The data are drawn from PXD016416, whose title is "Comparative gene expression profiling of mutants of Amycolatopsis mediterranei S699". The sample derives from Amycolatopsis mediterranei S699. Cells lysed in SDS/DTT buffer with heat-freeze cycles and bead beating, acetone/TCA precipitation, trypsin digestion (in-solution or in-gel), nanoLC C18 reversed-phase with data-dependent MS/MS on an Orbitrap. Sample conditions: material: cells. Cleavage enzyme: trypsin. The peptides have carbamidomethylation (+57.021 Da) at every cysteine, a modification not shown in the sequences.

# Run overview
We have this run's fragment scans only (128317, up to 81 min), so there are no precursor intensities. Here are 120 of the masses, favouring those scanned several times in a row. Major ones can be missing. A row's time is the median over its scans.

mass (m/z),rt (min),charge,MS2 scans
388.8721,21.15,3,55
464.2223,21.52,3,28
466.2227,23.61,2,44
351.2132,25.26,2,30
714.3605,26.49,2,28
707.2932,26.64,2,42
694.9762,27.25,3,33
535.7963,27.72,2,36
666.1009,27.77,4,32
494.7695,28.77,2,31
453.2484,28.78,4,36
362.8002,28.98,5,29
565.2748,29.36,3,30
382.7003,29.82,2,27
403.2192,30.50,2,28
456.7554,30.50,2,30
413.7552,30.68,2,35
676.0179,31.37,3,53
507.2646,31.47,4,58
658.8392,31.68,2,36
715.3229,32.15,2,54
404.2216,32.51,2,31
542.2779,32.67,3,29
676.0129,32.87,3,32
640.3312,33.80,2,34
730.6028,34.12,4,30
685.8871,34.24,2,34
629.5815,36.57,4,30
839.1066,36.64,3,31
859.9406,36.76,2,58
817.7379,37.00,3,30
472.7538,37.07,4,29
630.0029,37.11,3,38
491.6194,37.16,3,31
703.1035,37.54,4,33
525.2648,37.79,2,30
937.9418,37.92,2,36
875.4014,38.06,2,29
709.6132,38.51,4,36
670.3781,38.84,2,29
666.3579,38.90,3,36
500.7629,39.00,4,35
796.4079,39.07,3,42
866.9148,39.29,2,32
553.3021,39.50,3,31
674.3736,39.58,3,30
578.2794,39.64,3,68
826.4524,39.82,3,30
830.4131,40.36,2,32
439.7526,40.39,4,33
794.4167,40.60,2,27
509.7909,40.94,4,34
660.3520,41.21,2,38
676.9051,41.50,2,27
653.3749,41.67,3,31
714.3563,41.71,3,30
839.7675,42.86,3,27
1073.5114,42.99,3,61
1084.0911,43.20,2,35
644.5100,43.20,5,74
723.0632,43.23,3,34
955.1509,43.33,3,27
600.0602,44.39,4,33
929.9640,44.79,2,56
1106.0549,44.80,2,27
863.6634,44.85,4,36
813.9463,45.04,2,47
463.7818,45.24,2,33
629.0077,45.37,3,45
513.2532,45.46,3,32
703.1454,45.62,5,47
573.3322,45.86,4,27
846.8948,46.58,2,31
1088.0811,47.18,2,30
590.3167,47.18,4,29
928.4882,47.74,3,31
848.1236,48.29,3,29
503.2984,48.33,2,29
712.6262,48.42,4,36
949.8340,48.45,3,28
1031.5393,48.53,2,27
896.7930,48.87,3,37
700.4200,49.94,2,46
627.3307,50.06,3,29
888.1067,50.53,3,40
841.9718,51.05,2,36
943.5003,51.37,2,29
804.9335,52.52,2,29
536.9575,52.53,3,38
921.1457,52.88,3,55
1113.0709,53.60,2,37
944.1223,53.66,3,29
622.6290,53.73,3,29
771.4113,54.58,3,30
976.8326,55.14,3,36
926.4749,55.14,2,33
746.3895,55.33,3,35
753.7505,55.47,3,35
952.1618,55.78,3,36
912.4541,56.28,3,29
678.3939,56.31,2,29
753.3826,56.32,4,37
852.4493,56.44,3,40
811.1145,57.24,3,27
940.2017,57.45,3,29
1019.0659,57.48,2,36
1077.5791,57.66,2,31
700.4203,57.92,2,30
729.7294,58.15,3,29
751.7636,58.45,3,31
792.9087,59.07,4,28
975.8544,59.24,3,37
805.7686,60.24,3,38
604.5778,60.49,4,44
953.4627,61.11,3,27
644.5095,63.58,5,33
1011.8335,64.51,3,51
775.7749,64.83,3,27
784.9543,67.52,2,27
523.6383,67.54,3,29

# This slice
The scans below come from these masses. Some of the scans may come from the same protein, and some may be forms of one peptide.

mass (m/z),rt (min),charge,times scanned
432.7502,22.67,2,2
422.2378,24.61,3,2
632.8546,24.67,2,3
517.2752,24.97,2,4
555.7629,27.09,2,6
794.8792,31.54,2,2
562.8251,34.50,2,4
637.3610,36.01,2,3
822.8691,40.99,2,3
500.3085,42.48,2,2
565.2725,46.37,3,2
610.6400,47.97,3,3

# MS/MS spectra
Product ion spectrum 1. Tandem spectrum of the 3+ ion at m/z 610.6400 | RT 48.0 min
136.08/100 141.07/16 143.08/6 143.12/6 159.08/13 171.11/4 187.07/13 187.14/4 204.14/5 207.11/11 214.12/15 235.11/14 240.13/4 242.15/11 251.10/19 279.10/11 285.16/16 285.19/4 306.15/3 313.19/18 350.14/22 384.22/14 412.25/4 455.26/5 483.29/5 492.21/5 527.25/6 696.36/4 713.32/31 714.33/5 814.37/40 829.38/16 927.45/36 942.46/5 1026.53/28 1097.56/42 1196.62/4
Fragment assignments:
ion	m/z
y(2)	204.14
y(5)	527.25
y(7)	713.32
y(8)	814.37
y(9)	927.45
y(10)	1026.53
y(11)	1097.56
y(12)	1196.62
b(2)	187.07
b(3)	350.14
b(5)	492.21
y(15)-H2O^2+	696.36
a(2)	159.08
int(AA)	143.08
int(AV-CO)	143.12
int(AV)	171.11
int(YA-CO)	207.11
int(AAA)	214.12
int(YA)	235.11
int(AAV)	242.15
int(DY-CO)	251.10
int(DY)	279.10
int(AAAA)	285.16
int(YAA)	306.15
int(AAAV)	313.19
immonium Y	136.08
Call: ADYAAAAVAVLTGEGHEGK
Est. probability: 0.99
Protein: Nucleotide-diphosphate-sugar epimerase/NmrA family protein (RAM_15580, A0A9R0U8A6)

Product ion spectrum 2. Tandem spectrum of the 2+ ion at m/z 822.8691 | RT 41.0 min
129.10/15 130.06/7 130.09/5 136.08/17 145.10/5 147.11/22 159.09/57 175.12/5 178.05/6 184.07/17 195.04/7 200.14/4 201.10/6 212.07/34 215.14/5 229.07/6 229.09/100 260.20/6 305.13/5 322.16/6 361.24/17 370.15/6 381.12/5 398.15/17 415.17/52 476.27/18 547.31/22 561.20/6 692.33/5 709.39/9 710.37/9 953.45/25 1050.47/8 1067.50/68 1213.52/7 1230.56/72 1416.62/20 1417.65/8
Fragment assignments:
ion	m/z
y(1)	147.11
y(2)	260.20
y(3)	361.24
y(4)	476.27
y(5)	547.31
y(6)	710.37
y(8)	953.45
y(9)	1067.50
y(10)	1230.56
y(11)	1416.62
b(2)	229.09
b(3)	415.17
y(1)-H2O	129.10
y(1)-NH3	130.09
y(9)-NH3	1050.47
b(2)-NH3	212.07
b(3)-NH3	398.15
b(4)-NH3	561.20
a(2)	201.10
immonium Y	136.08
immonium W	159.09
Call: NNWYNENYADTIK
Est. probability: 0.99
Protein: Nucleotide-diphosphate-sugar epimerase/NmrA family protein (RAM_15580, A0A9R0U8A6)

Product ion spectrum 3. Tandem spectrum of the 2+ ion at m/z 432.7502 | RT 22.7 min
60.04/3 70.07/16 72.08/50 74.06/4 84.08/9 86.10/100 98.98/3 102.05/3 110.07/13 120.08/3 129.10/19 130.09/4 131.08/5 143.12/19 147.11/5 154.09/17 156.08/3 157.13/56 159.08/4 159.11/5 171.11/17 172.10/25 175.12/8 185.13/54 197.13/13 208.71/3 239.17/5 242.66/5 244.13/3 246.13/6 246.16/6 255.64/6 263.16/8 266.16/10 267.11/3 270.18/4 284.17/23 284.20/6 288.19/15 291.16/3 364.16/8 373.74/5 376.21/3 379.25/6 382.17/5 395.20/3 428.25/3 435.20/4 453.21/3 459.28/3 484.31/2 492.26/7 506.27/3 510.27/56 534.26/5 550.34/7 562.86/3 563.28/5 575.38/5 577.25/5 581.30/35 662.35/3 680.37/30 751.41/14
Fragment assignments:
ion	m/z
y(1)	147.11
y(2)	284.17
y(4)	510.27
y(4)^2+	255.64
y(5)	581.30
y(5)^2+	291.16
y(6)	680.37
y(7)	751.41
y(7)^2+	376.21
b(2)	185.13
b(3)	284.20
y(1)-H2O	129.10
y(1)-NH3	130.09
y(2)-H2O	266.16
y(3)-H2O	395.20
y(4)-H2O	492.26
a(2)	157.13
int(AV-CO)	143.12
int(AV)	171.11
int(EH)	267.11
int(PEH)	364.16
int(APEH)	435.20
immonium P	70.07
immonium V	72.08
immonium K-NH3	84.08
immonium L/I	86.10
immonium E	102.05
immonium H	110.07
Call: LAVAPEHK
Est. probability: 0.99
Protein: Nucleotide-diphosphate-sugar epimerase/NmrA family protein (RAM_15580, A0A9R0U8A6)

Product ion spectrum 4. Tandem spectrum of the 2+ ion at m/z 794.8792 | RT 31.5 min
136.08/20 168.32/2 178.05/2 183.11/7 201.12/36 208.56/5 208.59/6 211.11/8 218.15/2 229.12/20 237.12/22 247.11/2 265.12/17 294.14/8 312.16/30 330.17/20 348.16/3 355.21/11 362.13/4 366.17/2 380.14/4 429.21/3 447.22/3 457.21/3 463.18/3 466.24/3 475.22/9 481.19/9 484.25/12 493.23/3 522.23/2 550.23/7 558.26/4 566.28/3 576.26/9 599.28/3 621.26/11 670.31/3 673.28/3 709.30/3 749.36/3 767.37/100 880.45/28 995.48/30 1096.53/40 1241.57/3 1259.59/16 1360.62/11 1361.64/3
Fragment assignments:
ion	m/z
y(2)	218.15
y(3)	355.21
y(4)	484.25
y(5)	599.28
y(6)	670.31
y(7)	767.37
y(8)	880.45
y(9)	995.48
y(10)	1096.53
y(11)	1259.59
b(2)	229.12
b(3)	330.17
b(4)	493.23
b(6)	709.30
y(4)-H2O	466.24
y(7)-H2O	749.36
y(11)-H2O	1241.57
b(2)-H2O	211.11
b(3)-H2O	312.16
b(4)-H2O	475.22
b(5)-H2O	576.26
a(2)	201.12
int(TY-CO)	237.12
int(TY-H2O)	247.11
int(TY)	265.12
int(TYT-H2O)	348.16
int(YTD-H2O)	362.13
int(TYT)	366.17
int(YTD)	380.14
int(TYTD)	481.19
int(PADEH)	550.23
int(PADEHA)	621.26
immonium Y	136.08
Call: EVTYTDLPADEHAK
Est. probability: 0.99
Protein: Nucleotide-diphosphate-sugar epimerase/NmrA family protein (RAM_15580, A0A9R0U8A6)

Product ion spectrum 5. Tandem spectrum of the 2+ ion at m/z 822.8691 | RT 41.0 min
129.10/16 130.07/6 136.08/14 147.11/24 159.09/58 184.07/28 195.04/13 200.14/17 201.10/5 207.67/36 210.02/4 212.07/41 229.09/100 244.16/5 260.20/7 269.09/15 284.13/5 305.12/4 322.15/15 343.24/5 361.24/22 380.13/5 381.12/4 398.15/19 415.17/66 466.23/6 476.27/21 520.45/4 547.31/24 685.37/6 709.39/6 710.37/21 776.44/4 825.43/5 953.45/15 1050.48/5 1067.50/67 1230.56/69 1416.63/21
The same precursor as scan 2 and at about the same time. Shared peaks include that scan's y(3), y(4), y(5), y(6), y(8), y(9), y(10) and y(11).
Fragment assignments:
ion	m/z
y(1)	147.11
y(2)	260.20
y(3)	361.24
y(4)	476.27
y(5)	547.31
y(6)	710.37
y(8)	953.45
y(9)	1067.50
y(10)	1230.56
y(11)	1416.63
b(2)	229.09
b(3)	415.17
y(1)-H2O	129.10
y(3)-H2O	343.24
y(9)-NH3	1050.48
b(2)-NH3	212.07
b(3)-NH3	398.15
a(2)	201.10
immonium Y	136.08
immonium W	159.09
Call: NNWYNENYADTIK
Est. probability: 0.99
Protein: Nucleotide-diphosphate-sugar epimerase/NmrA family protein (RAM_15580, A0A9R0U8A6)

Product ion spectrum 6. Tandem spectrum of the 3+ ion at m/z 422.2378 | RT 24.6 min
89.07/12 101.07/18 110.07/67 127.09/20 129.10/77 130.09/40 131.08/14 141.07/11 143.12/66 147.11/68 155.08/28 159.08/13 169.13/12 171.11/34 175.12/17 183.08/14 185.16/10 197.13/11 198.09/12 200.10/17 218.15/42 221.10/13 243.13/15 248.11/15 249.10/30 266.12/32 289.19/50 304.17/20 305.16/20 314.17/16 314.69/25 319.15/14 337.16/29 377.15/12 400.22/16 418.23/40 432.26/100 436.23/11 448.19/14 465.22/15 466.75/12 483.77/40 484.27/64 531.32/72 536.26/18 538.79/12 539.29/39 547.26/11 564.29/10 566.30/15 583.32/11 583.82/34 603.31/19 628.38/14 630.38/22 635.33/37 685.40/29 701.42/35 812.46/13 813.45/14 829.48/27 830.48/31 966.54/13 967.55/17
Fragment assignments:
ion	m/z
y(1)	147.11
y(2)	218.15
y(3)	289.19
y(4)	418.23
y(6)	630.38
y(7)	701.42
y(8)	829.48
y(9)	966.54
y(9)^2+	483.77
y(11)^2+	583.32
b(2)	171.11
b(4)	436.23
b(5)	564.29
b(6)	635.33
y(1)-H2O	129.10
y(1)-NH3	130.09
y(4)-H2O	400.22
y(8)-NH3	812.46
y(10)-H2O^2+	538.79
b(5)-NH3	547.26
a(2)	143.12
int(AQ)	200.10
int(IE)	243.13
int(QH)	266.12
int(IEA)	314.17
int(AQH)	337.16
int(AQHQ)	465.22
immonium Q	101.07
immonium H	110.07
Call: VAQHQAVIEAAK
Est. probability: 0.99
Protein: Nucleotide-diphosphate-sugar epimerase/NmrA family protein (RAM_15580, A0A9R0U8A6)

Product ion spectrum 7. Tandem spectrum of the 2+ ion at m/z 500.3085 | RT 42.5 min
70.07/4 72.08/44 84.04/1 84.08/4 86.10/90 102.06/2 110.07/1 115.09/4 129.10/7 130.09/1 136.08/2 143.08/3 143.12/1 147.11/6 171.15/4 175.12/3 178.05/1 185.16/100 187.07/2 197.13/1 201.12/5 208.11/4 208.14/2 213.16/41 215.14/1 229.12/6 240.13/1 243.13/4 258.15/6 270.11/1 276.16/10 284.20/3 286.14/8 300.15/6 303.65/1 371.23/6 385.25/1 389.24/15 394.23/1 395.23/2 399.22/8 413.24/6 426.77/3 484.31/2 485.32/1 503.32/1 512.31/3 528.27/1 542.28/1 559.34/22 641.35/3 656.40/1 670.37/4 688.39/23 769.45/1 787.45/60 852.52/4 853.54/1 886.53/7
Fragment assignments:
ion	m/z
y(1)	147.11
y(2)	276.16
y(3)	389.24
y(5)	559.34
y(6)	688.39
y(7)	787.45
y(7)^2+	394.23
y(8)	886.53
b(2)	213.16
y(1)-H2O	129.10
y(1)-NH3	130.09
y(2)-H2O	258.15
y(3)-H2O	371.23
y(4)-H2O	484.31
y(6)-H2O	670.37
y(7)-H2O	769.45
a(2)	185.16
int(EG)	187.07
int(VE-CO)	201.12
int(LE-CO)	215.14
int(VE)	229.12
int(LE)	243.13
int(GLL)	284.20
int(VEG)	286.14
int(EGL)	300.15
int(VEGL)	399.22
int(EGLL)	413.24
immonium V	72.08
immonium E-H2O	84.04
immonium K-NH3	84.08
immonium L/I	86.10
immonium E	102.06
Call: LVVEGLLEK
Est. probability: 0.99
Protein: Nucleotide-diphosphate-sugar epimerase/NmrA family protein (RAM_15580, A0A9R0U8A6)

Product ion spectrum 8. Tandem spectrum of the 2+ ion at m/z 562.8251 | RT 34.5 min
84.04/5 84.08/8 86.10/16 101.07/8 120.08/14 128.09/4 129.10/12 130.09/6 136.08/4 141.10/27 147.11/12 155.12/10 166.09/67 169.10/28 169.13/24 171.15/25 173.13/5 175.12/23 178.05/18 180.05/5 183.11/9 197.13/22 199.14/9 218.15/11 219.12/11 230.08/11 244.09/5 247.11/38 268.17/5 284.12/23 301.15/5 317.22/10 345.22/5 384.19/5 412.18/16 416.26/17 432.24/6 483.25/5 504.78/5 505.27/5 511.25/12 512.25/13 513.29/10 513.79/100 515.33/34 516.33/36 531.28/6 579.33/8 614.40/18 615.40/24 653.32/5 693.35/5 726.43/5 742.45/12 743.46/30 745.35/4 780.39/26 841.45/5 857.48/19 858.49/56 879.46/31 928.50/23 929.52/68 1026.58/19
Fragment assignments:
ion	m/z
y(1)	175.12
y(3)	345.22
y(4)	416.26
y(5)	515.33
y(6)	614.40
y(7)	742.45
y(8)	857.48
y(10)^2+	513.29
b(2)	197.13
b(3)	268.17
b(5)	511.25
a(2)	169.13
a(5)	483.25
int(PAD)	284.12
int(PADQ)	412.18
immonium Q-NH3	84.04
immonium Q	101.07
Call: VPADQVVAAVR
Est. probability: 0.99
Protein: Nucleotide-diphosphate-sugar epimerase/NmrA family protein (RAM_15580, A0A9R0U8A6)

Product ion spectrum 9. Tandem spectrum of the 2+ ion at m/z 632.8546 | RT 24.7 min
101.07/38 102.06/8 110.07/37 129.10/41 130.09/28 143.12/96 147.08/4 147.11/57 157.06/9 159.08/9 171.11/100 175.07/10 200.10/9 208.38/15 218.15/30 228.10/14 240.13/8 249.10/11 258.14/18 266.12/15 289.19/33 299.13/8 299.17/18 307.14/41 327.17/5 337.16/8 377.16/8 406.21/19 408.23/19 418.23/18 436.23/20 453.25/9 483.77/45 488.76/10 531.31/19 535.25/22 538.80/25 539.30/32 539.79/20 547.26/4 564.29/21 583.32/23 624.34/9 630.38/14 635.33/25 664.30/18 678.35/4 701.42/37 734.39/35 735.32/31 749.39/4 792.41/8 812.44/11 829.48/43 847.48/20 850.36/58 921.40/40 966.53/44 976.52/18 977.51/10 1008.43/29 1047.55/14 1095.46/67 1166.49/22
The same neutral mass as scan 6, at another charge and at about the same time. The peaks in common include scan 6's y(3), y(4), y(6), y(7), y(8), y(9), y(9)^2+ and y(11)^2+.
Fragment assignments:
ion	m/z
y(1)	147.11
y(2)	218.15
y(3)	289.19
y(4)	418.23
y(5)	531.31
y(6)	630.38
y(7)	701.42
y(8)	829.48
y(9)	966.53
y(9)^2+	483.77
y(11)^2+	583.32
b(2)	171.11
b(3)	299.17
b(4)	436.23
b(5)	564.29
b(6)	635.33
b(7)	734.39
b(8)	847.48
b(9)	976.52
b(9)^2+	488.76
b(10)	1047.55
y(1)-H2O	129.10
y(1)-NH3	130.09
y(8)-NH3	812.44
y(10)-H2O^2+	538.80
b(5)-NH3	547.26
a(2)	143.12
a(4)	408.23
precursor-NH3^2+	624.34
int(AQ)	200.10
int(QH)	266.12
int(AQH)	337.16
immonium Q	101.07
immonium E	102.06
immonium H	110.07
y(10)-H2O^2+ isotope	539.30
Call: VAQHQAVIEAAK
Est. probability: 0.99
Protein: Nucleotide-diphosphate-sugar epimerase/NmrA family protein (RAM_15580, A0A9R0U8A6)
Likely co-fragmented peptide: VASSADAEEVCK (2+, m/z 633.29): b(3) 258.14, y(2) 307.14, y(3) 406.21, y(4) 535.25, y(7) 850.36, y(8) 921.40, y(9) 1008.43, y(10) 1095.46, y(11) 1166.49

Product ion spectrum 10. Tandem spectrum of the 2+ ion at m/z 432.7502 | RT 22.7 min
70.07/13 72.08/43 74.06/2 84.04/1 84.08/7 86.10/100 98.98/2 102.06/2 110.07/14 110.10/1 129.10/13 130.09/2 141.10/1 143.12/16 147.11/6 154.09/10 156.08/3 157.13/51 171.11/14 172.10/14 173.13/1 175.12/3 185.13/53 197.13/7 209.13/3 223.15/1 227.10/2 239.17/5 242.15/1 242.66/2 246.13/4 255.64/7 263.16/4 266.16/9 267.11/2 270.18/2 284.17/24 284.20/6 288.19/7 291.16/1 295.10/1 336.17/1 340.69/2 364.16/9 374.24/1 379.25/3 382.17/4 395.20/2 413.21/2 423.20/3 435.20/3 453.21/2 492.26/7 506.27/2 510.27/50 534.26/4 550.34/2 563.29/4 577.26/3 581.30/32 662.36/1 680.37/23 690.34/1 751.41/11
The same precursor as scan 3 and at about the same time. The peaks in common include that scan's y(1), y(2), y(4), y(4)^2+, y(5), y(5)^2+, y(6) and y(7).
Fragment assignments:
ion	m/z
y(1)	147.11
y(2)	284.17
y(3)	413.21
y(4)	510.27
y(4)^2+	255.64
y(5)	581.30
y(5)^2+	291.16
y(6)	680.37
y(6)^2+	340.69
y(7)	751.41
b(2)	185.13
b(3)	284.20
y(1)-H2O	129.10
y(1)-NH3	130.09
y(2)-H2O	266.16
y(3)-H2O	395.20
y(4)-H2O	492.26
y(5)-H2O	563.29
y(6)-H2O	662.36
a(2)	157.13
int(AV-CO)	143.12
int(AV)	171.11
int(PE)	227.10
int(AVA)	242.15
int(EH)	267.11
int(PEH)	364.16
int(APEH)	435.20
immonium P	70.07
immonium V	72.08
immonium E-H2O	84.04
immonium K-NH3	84.08
immonium L/I	86.10
immonium E	102.06
immonium H	110.07
Call: LAVAPEHK
Est. probability: 0.99
Protein: Nucleotide-diphosphate-sugar epimerase/NmrA family protein (RAM_15580, A0A9R0U8A6)

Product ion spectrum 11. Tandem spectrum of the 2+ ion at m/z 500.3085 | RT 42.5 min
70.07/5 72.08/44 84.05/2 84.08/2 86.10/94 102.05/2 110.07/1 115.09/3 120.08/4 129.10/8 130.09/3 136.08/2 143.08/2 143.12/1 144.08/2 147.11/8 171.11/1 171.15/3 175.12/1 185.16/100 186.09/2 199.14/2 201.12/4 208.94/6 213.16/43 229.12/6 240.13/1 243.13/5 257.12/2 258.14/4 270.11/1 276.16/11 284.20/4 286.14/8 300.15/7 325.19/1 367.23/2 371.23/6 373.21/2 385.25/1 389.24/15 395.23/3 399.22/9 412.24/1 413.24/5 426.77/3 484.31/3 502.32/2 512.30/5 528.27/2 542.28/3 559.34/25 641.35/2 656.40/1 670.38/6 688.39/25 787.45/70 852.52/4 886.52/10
Same precursor as scan 7 and at about the same time. The peaks in common include that scan's b(2), y(1), y(2), y(3), y(5), y(6), y(7) and y(8).
Fragment assignments:
ion	m/z
y(1)	147.11
y(2)	276.16
y(3)	389.24
y(4)	502.32
y(5)	559.34
y(6)	688.39
y(7)	787.45
y(8)	886.52
b(2)	213.16
y(1)-H2O	129.10
y(1)-NH3	130.09
y(2)-H2O	258.14
y(3)-H2O	371.23
y(4)-H2O	484.31
y(6)-H2O	670.38
a(2)	185.16
int(GL-CO)	143.12
int(GL)	171.11
int(VV-CO)	171.15
int(VV)	199.14
int(VE-CO)	201.12
int(VE)	229.12
int(LE)	243.13
int(GLL)	284.20
int(VEG)	286.14
int(EGL)	300.15
int(VEGL)	399.22
int(EGLL)	413.24
immonium V	72.08
immonium E-H2O	84.05
immonium K-NH3	84.08
immonium L/I	86.10
immonium E	102.05
Call: LVVEGLLEK
Est. probability: 0.99
Protein: Nucleotide-diphosphate-sugar epimerase/NmrA family protein (RAM_15580, A0A9R0U8A6)

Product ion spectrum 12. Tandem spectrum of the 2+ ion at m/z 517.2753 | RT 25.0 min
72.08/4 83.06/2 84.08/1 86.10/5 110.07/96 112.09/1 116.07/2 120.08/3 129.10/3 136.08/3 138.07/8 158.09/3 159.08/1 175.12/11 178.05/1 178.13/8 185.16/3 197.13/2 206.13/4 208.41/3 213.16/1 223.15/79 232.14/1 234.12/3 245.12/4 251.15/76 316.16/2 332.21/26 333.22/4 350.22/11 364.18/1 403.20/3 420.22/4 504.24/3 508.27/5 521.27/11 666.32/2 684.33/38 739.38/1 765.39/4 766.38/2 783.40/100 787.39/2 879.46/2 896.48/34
Fragment assignments:
ion	m/z
y(1)	175.12
y(4)	420.22
y(5)	521.27
y(6)	684.33
y(7)	783.40
y(8)	896.48
b(2)	251.15
b(3)	350.22
y(1)-NH3	158.09
y(2)-NH3	245.12
y(3)-NH3	316.16
y(4)-NH3	403.20
y(5)-NH3	504.24
y(6)-H2O	666.32
y(7)-H2O	765.39
y(8)-NH3	879.46
b(3)-H2O	332.21
a(2)	223.15
precursor-H2O^2+	508.27
int(SA)	159.08
int(LV-CO)	185.16
int(LV)	213.16
int(VYT)	364.18
immonium V	72.08
immonium L/I	86.10
immonium H	110.07
immonium R-NH3	112.09
immonium Y	136.08
Call: HLVYTSASR
Est. probability: 0.99
Protein: Nucleotide-diphosphate-sugar epimerase/NmrA family protein (RAM_15580, A0A9R0U8A6)

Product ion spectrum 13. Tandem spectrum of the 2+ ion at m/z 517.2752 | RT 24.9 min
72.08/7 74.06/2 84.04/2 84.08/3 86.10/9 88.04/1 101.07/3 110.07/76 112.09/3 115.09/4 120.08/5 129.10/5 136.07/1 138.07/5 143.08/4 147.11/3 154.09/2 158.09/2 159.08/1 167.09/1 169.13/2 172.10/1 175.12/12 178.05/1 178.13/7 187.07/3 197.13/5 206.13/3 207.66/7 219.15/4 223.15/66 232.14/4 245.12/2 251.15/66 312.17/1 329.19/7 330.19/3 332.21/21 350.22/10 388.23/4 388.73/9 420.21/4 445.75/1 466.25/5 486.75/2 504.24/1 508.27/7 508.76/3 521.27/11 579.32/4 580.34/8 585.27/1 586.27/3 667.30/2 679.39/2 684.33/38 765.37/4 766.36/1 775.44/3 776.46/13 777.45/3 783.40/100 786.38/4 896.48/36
The same precursor as scan 12 and at about the same time. The peaks in common include that scan's b(2), b(3), y(1), y(5), y(6), y(7) and y(8).
Fragment assignments:
ion	m/z
y(1)	175.12
y(5)	521.27
y(6)	684.33
y(7)	783.40
y(8)	896.48
b(2)	251.15
b(3)	350.22
y(1)-NH3	158.09
y(2)-NH3	245.12
y(5)-NH3	504.24
y(6)-NH3	667.30
b(3)-H2O	332.21
a(2)	223.15
precursor-H2O^2+	508.27
precursor-NH3^2+	508.76
int(SA)	159.08
immonium V	72.08
immonium T	74.06
immonium L/I	86.10
immonium H	110.07
immonium R-NH3	112.09
immonium Y	136.07
Call: HLVYTSASR
Est. probability: 0.99
Protein: Nucleotide-diphosphate-sugar epimerase/NmrA family protein (RAM_15580, A0A9R0U8A6)

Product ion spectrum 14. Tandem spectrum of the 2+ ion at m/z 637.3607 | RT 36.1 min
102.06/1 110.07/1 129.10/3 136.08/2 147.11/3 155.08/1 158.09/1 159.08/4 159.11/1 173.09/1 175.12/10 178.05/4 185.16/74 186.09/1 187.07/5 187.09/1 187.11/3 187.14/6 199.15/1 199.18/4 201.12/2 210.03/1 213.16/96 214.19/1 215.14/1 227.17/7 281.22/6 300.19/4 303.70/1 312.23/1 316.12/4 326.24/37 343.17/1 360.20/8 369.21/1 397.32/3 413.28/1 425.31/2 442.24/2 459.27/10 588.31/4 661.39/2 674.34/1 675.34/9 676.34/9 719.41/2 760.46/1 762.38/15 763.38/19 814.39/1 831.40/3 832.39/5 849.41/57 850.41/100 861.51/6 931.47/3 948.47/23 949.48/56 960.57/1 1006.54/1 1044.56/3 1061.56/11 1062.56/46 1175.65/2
Fragment assignments:
ion	m/z
y(1)	175.12
y(3)	360.20
y(4)	459.27
y(5)	588.31
y(6)	675.34
y(7)	762.38
y(8)	849.41
y(9)	948.47
y(10)	1061.56
b(2)	213.16
b(3)	326.24
b(4)	425.31
y(1)-NH3	158.09
y(3)-NH3	343.17
y(4)-NH3	442.24
y(8)-H2O	831.40
a(2)	185.16
a(4)	397.32
int(VS-CO)	159.11
int(GQ)	186.09
int(VS)	187.11
int(LL-CO)	199.18
int(LL)	227.17
int(LVS)	300.19
int(LLVS)	413.28
immonium E	102.06
Call: VLLVSSSEVGQR
Est. probability: 0.99
Protein: Nucleotide-diphosphate-sugar epimerase/NmrA family protein (RAM_15580, A0A9R0U8A6)

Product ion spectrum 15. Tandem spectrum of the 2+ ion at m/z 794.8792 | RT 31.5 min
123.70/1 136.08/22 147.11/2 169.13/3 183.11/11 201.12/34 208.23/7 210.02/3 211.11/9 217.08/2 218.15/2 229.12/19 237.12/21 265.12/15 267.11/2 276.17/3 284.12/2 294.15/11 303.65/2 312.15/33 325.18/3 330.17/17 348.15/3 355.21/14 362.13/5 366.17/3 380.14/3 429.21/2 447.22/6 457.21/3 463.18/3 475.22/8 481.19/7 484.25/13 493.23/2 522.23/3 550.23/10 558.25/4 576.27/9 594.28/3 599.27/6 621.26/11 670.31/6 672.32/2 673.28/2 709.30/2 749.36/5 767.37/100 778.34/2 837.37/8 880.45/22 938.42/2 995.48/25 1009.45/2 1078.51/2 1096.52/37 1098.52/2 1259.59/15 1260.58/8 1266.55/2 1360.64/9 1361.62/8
The same precursor as scan 4 and at about the same time. Shared peaks include scan 4's y(4), y(5), y(6), y(7), y(8), y(9), y(10) and y(11).
Fragment assignments:
ion	m/z
y(1)	147.11
y(2)	218.15
y(3)	355.21
y(4)	484.25
y(5)	599.27
y(6)	670.31
y(7)	767.37
y(8)	880.45
y(9)	995.48
y(10)	1096.52
y(11)	1259.59
y(12)	1360.64
b(2)	229.12
b(3)	330.17
b(4)	493.23
b(5)	594.28
b(6)	709.30
y(7)-H2O	749.36
y(10)-H2O	1078.51
y(12)-NH3^2+	672.32
b(2)-H2O	211.11
b(3)-H2O	312.15
b(4)-H2O	475.22
b(5)-H2O	576.27
a(2)	201.12
int(TD)	217.08
int(TY-CO)	237.12
int(TY)	265.12
int(EH)	267.11
int(PAD)	284.12
int(TYT-H2O)	348.15
int(YTD-H2O)	362.13
int(TYT)	366.17
int(YTD)	380.14
int(TYTD)	481.19
int(PADEH)	550.23
int(PADEHA)	621.26
immonium Y	136.08
Call: EVTYTDLPADEHAK
Est. probability: 0.99
Protein: Nucleotide-diphosphate-sugar epimerase/NmrA family protein (RAM_15580, A0A9R0U8A6)

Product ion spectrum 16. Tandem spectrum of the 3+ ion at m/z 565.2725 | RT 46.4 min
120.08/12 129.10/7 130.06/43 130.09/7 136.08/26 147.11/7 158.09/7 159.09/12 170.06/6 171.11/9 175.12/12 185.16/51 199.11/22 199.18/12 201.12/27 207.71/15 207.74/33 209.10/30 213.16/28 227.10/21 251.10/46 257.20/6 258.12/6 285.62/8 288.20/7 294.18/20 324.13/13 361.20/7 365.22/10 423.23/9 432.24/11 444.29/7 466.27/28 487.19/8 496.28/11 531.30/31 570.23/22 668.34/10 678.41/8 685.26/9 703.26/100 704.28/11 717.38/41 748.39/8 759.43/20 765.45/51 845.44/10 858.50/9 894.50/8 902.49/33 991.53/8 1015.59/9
Fragment assignments:
ion	m/z
y(1)	147.11
y(2)	294.18
y(3)	365.22
y(4)	466.27
y(6)	678.41
y(7)	765.45
y(8)	894.50
y(9)	991.53
y(9)^2+	496.28
b(2)	209.10
b(3)	324.13
b(4)	487.19
b(6)	703.26
y(1)-H2O	129.10
y(1)-NH3	130.09
b(5)-H2O	570.23
b(5)-H2O^2+	285.62
b(6)-H2O	685.26
immonium F	120.08
immonium Y	136.08
Call: HADYTDPESLVTAFK
Est. probability: 0.99
Protein: Nucleotide-diphosphate-sugar epimerase/NmrA family protein (RAM_15580, A0A9R0U8A6)

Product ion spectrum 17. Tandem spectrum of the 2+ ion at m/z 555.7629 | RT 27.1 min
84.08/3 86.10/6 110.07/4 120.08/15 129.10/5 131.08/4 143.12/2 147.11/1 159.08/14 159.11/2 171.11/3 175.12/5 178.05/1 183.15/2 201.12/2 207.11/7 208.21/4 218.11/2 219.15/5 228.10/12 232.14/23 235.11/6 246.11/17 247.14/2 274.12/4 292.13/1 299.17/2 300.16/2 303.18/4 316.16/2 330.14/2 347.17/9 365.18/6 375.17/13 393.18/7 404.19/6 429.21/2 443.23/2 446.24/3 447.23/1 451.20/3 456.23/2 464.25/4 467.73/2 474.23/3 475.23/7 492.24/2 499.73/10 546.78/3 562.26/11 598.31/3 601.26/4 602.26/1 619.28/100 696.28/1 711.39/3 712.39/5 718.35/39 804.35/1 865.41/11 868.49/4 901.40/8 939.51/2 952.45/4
Fragment assignments:
ion	m/z
y(1)	175.12
y(2)	232.14
y(3)	347.17
y(4)	404.19
y(5)	475.23
y(6)	562.26
y(7)	619.28
y(8)	718.35
y(9)	865.41
y(10)	952.45
b(2)	159.08
b(3)	246.11
b(4)	393.18
b(5)	492.24
y(3)-NH3	330.14
y(7)-H2O	601.26
y(7)-NH3	602.26
y(10)-H2O^2+	467.73
b(3)-H2O	228.10
b(4)-H2O	375.17
b(5)-H2O	474.23
a(2)	131.08
a(3)	218.11
a(4)	365.18
a(5)	464.25
int(SF-CO)	207.11
int(FV-CO)	219.15
int(SF)	235.11
int(FV)	247.14
int(GSF-H2O)	274.12
int(GSF)	292.13
immonium F	120.08
Call: TGSFVGSAGDGR
Est. probability: 0.99
Protein: Nucleotide-diphosphate-sugar epimerase/NmrA family protein (RAM_15580, A0A9R0U8A6)

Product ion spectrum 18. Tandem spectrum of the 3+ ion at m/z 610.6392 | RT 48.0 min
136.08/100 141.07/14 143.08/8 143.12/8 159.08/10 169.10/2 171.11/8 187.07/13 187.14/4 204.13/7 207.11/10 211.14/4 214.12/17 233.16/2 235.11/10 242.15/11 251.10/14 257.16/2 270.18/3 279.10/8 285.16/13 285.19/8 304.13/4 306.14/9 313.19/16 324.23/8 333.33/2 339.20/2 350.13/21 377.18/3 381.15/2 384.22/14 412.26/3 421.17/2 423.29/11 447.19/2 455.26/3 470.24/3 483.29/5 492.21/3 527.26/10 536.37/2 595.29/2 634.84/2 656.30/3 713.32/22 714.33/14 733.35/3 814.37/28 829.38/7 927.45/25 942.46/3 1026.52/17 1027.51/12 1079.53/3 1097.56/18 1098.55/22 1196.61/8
Same precursor as scan 1 and at about the same time. Shared peaks include that scan's b(5), y(2), y(5), y(7), y(8), y(9), y(10) and y(11).
Fragment assignments:
ion	m/z
y(2)	204.13
y(4)	470.24
y(5)	527.26
y(6)	656.30
y(7)	713.32
y(8)	814.37
y(9)	927.45
y(10)	1026.52
y(11)	1097.56
b(2)	187.07
b(3)	350.13
b(4)	421.17
b(5)	492.21
b(8)	733.35
y(11)-H2O	1079.53
a(2)	159.08
int(AA)	143.08
int(AV-CO)	143.12
int(AV)	171.11
int(YA-CO)	207.11
int(AAA)	214.12
int(YA)	235.11
int(AAV)	242.15
int(DY-CO)	251.10
int(VAV)	270.18
int(DY)	279.10
int(AAAA)	285.16
int(YAA)	306.14
int(AAAV)	313.19
int(YAAA)	377.18
int(GEGH)	381.15
immonium Y	136.08
Call: ADYAAAAVAVLTGEGHEGK
Est. probability: 0.99
Protein: Nucleotide-diphosphate-sugar epimerase/NmrA family protein (RAM_15580, A0A9R0U8A6)

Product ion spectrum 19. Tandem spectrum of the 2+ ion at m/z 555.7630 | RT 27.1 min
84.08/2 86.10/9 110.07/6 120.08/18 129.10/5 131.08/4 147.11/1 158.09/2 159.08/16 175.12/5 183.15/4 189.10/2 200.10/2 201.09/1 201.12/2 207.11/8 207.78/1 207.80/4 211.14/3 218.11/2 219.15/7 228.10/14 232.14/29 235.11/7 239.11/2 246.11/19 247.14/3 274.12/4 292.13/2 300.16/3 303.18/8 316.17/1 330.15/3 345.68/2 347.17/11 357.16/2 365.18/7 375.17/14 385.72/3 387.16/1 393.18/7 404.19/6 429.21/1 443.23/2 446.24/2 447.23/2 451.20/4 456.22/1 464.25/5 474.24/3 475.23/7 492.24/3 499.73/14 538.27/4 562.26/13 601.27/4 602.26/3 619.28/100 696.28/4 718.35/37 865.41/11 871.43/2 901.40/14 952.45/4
Same precursor as scan 17 and at about the same time. The peaks in common include that scan's y(3), y(4), y(5), y(6), y(7), y(8), y(9) and y(10).
Fragment assignments:
ion	m/z
y(1)	175.12
y(2)	232.14
y(3)	347.17
y(4)	404.19
y(5)	475.23
y(6)	562.26
y(7)	619.28
y(8)	718.35
y(9)	865.41
y(10)	952.45
b(2)	159.08
b(3)	246.11
b(4)	393.18
b(5)	492.24
y(1)-NH3	158.09
y(4)-NH3	387.16
y(7)-H2O	601.27
y(7)-NH3	602.26
b(3)-H2O	228.10
b(4)-H2O	375.17
b(5)-H2O	474.24
a(2)	131.08
a(3)	218.11
a(4)	365.18
a(5)	464.25
int(SF-CO)	207.11
int(FV-CO)	219.15
int(SF)	235.11
int(FV)	247.14
int(GSF-H2O)	274.12
int(GSF)	292.13
immonium F	120.08
Call: TGSFVGSAGDGR
Est. probability: 0.99
Protein: Nucleotide-diphosphate-sugar epimerase/NmrA family protein (RAM_15580, A0A9R0U8A6)

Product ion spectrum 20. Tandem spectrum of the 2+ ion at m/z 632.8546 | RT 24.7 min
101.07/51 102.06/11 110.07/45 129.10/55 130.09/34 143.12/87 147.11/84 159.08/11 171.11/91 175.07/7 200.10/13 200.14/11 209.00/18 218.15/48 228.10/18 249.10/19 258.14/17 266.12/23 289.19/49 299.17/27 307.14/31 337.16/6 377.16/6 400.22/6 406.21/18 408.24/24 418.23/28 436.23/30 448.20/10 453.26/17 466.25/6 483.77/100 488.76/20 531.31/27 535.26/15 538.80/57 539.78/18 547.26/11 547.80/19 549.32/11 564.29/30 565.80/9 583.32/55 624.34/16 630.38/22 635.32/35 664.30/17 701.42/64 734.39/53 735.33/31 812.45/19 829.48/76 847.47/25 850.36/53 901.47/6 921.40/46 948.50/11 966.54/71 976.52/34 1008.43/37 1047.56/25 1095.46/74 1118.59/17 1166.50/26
Same precursor as scan 9 and at about the same time. Recurring here: that scan's y(4), y(5), y(6), y(7), y(8), y(9), y(9)^2+ and y(11)^2+.
Fragment assignments:
ion	m/z
y(1)	147.11
y(2)	218.15
y(3)	289.19
y(4)	418.23
y(5)	531.31
y(6)	630.38
y(7)	701.42
y(8)	829.48
y(9)	966.54
y(9)^2+	483.77
y(10)^2+	547.80
y(11)^2+	583.32
b(2)	171.11
b(3)	299.17
b(4)	436.23
b(5)	564.29
b(6)	635.32
b(7)	734.39
b(8)	847.47
b(9)	976.52
b(9)^2+	488.76
b(10)	1047.56
b(11)	1118.59
y(1)-H2O	129.10
y(1)-NH3	130.09
y(2)-H2O	200.14
y(4)-H2O	400.22
y(8)-NH3	812.45
y(10)-H2O^2+	538.80
b(5)-NH3	547.26
a(2)	143.12
a(4)	408.24
precursor-NH3^2+	624.34
int(AQ)	200.10
int(QH)	266.12
int(AQH)	337.16
immonium Q	101.07
immonium E	102.06
immonium H	110.07
Call: VAQHQAVIEAAK
Est. probability: 0.99
Protein: Nucleotide-diphosphate-sugar epimerase/NmrA family protein (RAM_15580, A0A9R0U8A6)
Likely co-fragmented peptide: VASSADAEEVCK (2+, m/z 633.29): b(3) 258.14, y(2) 307.14, y(3) 406.21, y(4) 535.26, y(5) 664.30, y(7) 850.36, y(8) 921.40, y(9) 1008.43, y(10) 1095.46, y(11) 1166.50

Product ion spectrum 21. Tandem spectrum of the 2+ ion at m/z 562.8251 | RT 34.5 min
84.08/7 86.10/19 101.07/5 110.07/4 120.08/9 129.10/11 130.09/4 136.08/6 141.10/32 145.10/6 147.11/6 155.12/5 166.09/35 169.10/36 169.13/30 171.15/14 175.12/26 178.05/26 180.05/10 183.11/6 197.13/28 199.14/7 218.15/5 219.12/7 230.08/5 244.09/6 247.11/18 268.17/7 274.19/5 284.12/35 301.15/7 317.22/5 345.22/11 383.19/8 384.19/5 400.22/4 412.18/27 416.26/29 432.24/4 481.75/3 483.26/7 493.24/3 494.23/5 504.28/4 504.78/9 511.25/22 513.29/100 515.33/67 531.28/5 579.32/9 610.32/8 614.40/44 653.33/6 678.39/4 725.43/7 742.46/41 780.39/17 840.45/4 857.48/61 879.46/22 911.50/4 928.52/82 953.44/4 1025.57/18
Same precursor as scan 8 and at about the same time. Recurring here: scan 8's y(1), y(3), y(4), y(5), y(6), y(7), y(8) and y(10)^2+.
Fragment assignments:
ion	m/z
y(1)	175.12
y(2)	274.19
y(3)	345.22
y(4)	416.26
y(5)	515.33
y(6)	614.40
y(7)	742.46
y(8)	857.48
y(9)	928.52
y(10)	1025.57
y(10)^2+	513.29
b(2)	197.13
b(3)	268.17
b(4)	383.19
b(5)	511.25
b(6)	610.32
y(7)-NH3	725.43
y(8)-NH3	840.45
y(9)-NH3	911.50
y(10)-H2O^2+	504.28
y(10)-NH3^2+	504.78
b(5)-H2O	493.24
a(2)	169.13
a(5)	483.26
int(PA-CO)	141.10
int(PA)	169.10
int(VV-CO)	171.15
int(VV)	199.14
int(DQ)	244.09
int(PAD)	284.12
int(PADQ)	412.18
immonium Q	101.07
Call: VPADQVVAAVR
Est. probability: 0.99
Protein: Nucleotide-diphosphate-sugar epimerase/NmrA family protein (RAM_15580, A0A9R0U8A6)

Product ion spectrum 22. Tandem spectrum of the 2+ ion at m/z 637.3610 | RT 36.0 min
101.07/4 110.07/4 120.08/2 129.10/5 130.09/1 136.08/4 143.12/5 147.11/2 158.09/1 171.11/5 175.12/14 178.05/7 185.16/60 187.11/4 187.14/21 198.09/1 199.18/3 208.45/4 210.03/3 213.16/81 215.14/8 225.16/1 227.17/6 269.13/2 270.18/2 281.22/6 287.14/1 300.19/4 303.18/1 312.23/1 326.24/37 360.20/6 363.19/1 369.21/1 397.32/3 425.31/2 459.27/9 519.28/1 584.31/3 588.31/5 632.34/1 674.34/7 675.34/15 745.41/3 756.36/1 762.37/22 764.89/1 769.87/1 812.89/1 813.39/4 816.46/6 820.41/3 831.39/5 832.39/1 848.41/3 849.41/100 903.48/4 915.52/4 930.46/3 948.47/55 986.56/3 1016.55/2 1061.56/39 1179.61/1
The same precursor as scan 14 and at about the same time. Recurring here: scan 14's y(3), y(4), y(5), y(6), y(7), y(8), y(9) and y(10).
Fragment assignments:
ion	m/z
y(1)	175.12
y(2)	303.18
y(3)	360.20
y(4)	459.27
y(5)	588.31
y(6)	675.34
y(7)	762.37
y(8)	849.41
y(9)	948.47
y(10)	1061.56
b(2)	213.16
b(3)	326.24
b(4)	425.31
y(1)-NH3	158.09
y(8)-H2O	831.39
y(8)-NH3	832.39
y(9)-H2O	930.46
a(2)	185.16
a(4)	397.32
int(VS)	187.11
int(LL-CO)	199.18
int(LL)	227.17
int(LVS)	300.19
immonium Q	101.07
Call: VLLVSSSEVGQR
Est. probability: 0.99
Protein: Nucleotide-diphosphate-sugar epimerase/NmrA family protein (RAM_15580, A0A9R0U8A6)
Likely co-fragmented peptide: GTQAVALSEQLR (2+, m/z 636.85): b(3) 287.14, y(5) 632.34, y(7) 816.46, y(8) 915.52, y(9) 986.56

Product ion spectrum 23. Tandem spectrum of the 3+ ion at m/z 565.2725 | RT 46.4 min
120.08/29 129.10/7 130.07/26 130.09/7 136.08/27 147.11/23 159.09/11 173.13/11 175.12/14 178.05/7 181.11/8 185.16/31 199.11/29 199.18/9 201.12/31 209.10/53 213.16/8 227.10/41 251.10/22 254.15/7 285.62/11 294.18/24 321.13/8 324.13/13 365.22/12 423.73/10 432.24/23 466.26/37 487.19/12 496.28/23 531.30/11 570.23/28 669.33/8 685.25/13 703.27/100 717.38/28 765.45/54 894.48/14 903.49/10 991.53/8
Same precursor as scan 16 and at about the same time. Shared peaks include that scan's y(1), y(2), y(3), y(4), y(7), y(8), y(9) and y(9)^2+.
Fragment assignments:
ion	m/z
y(1)	147.11
y(2)	294.18
y(3)	365.22
y(4)	466.26
y(7)	765.45
y(8)	894.48
y(9)	991.53
y(9)^2+	496.28
b(2)	209.10
b(3)	324.13
b(4)	487.19
b(6)	703.27
y(1)-H2O	129.10
y(1)-NH3	130.09
b(5)-H2O	570.23
b(5)-H2O^2+	285.62
b(6)-H2O	685.25
a(2)	181.11
int(SL-CO)	173.13
int(LV-CO)	185.16
int(PE-CO)	199.11
int(SL)	201.12
int(LV)	213.16
int(PE)	227.10
immonium F	120.08
immonium Y	136.08
Call: HADYTDPESLVTAFK
Est. probability: 0.99
Protein: Nucleotide-diphosphate-sugar epimerase/NmrA family protein (RAM_15580, A0A9R0U8A6)

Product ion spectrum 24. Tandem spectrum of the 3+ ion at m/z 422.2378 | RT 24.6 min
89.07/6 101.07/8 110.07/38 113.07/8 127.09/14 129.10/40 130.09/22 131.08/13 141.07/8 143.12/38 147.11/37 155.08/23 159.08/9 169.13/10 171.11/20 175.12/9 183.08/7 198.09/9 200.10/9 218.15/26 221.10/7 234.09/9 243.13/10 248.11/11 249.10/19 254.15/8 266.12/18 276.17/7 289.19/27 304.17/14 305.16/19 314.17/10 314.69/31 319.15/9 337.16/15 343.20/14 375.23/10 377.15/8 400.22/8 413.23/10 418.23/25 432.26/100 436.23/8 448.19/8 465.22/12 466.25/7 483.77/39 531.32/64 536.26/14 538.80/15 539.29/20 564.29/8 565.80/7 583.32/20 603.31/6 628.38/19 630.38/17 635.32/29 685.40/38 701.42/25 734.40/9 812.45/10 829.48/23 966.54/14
The same precursor as scan 6 and at about the same time. The peaks in common include that scan's y(3), y(4), y(6), y(7), y(8), y(9), y(9)^2+ and y(11)^2+.
Fragment assignments:
ion	m/z
y(1)	147.11
y(2)	218.15
y(3)	289.19
y(4)	418.23
y(6)	630.38
y(7)	701.42
y(8)	829.48
y(9)	966.54
y(9)^2+	483.77
y(11)^2+	583.32
b(2)	171.11
b(4)	436.23
b(5)	564.29
b(6)	635.32
b(7)	734.40
y(1)-H2O	129.10
y(1)-NH3	130.09
y(4)-H2O	400.22
y(8)-NH3	812.45
y(10)-H2O^2+	538.80
a(2)	143.12
int(AQ)	200.10
int(IE)	243.13
int(QH)	266.12
int(IEA)	314.17
int(AQH)	337.16
int(AQHQ)	465.22
immonium Q	101.07
immonium H	110.07
y(10)-H2O^2+ isotope	539.29
Call: VAQHQAVIEAAK
Est. probability: 0.99
Protein: Nucleotide-diphosphate-sugar epimerase/NmrA family protein (RAM_15580, A0A9R0U8A6)
Likely co-fragmented peptide: GTGPVGVTR (2+, m/z 422.24): b(2) 159.08, y(1) 175.12, y(2) 276.17, y(3) 375.23, y(4) 432.26, y(6) 628.38, y(7) 685.40

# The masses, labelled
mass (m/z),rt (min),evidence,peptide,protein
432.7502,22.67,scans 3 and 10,LAVAPEHK,Nucleotide-diphosphate-sugar epimerase/NmrA family protein (A0A9R0U8A6)
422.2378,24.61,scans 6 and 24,VAQHQAVIEAAK,Nucleotide-diphosphate-sugar epimerase/NmrA family protein (A0A9R0U8A6)
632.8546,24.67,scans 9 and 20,VAQHQAVIEAAK,Nucleotide-diphosphate-sugar epimerase/NmrA family protein (A0A9R0U8A6)
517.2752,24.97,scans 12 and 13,HLVYTSASR,Nucleotide-diphosphate-sugar epimerase/NmrA family protein (A0A9R0U8A6)
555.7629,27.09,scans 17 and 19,TGSFVGSAGDGR,Nucleotide-diphosphate-sugar epimerase/NmrA family protein (A0A9R0U8A6)
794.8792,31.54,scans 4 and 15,EVTYTDLPADEHAK,Nucleotide-diphosphate-sugar epimerase/NmrA family protein (A0A9R0U8A6)
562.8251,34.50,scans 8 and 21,VPADQVVAAVR,Nucleotide-diphosphate-sugar epimerase/NmrA family protein (A0A9R0U8A6)
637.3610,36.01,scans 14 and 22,VLLVSSSEVGQR,Nucleotide-diphosphate-sugar epimerase/NmrA family protein (A0A9R0U8A6)
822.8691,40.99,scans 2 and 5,NNWYNENYADTIK,Nucleotide-diphosphate-sugar epimerase/NmrA family protein (A0A9R0U8A6)
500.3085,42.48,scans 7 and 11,LVVEGLLEK,Nucleotide-diphosphate-sugar epimerase/NmrA family protein (A0A9R0U8A6)
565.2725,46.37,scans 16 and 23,HADYTDPESLVTAFK,Nucleotide-diphosphate-sugar epimerase/NmrA family protein (A0A9R0U8A6)
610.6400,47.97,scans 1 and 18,ADYAAAAVAVLTGEGHEGK,Nucleotide-diphosphate-sugar epimerase/NmrA family protein (A0A9R0U8A6)

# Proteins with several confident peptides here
- Scans 1, 2, 3, 4, 5, 6, 7, 8, 9, 10, 11, 12, 13, 14, 15, 16, 17, 18, 19, 20, 21, 22, 23 and 24: 11 peptides of Nucleotide-diphosphate-sugar epimerase/NmrA family protein (RAM_15580, A0A9R0U8A6). These scans cover residues 14-33, 50-64, 69-92, 98-106, 112-119, 137-149, 154-165, 172-190 and 216-229 of its 285 residues.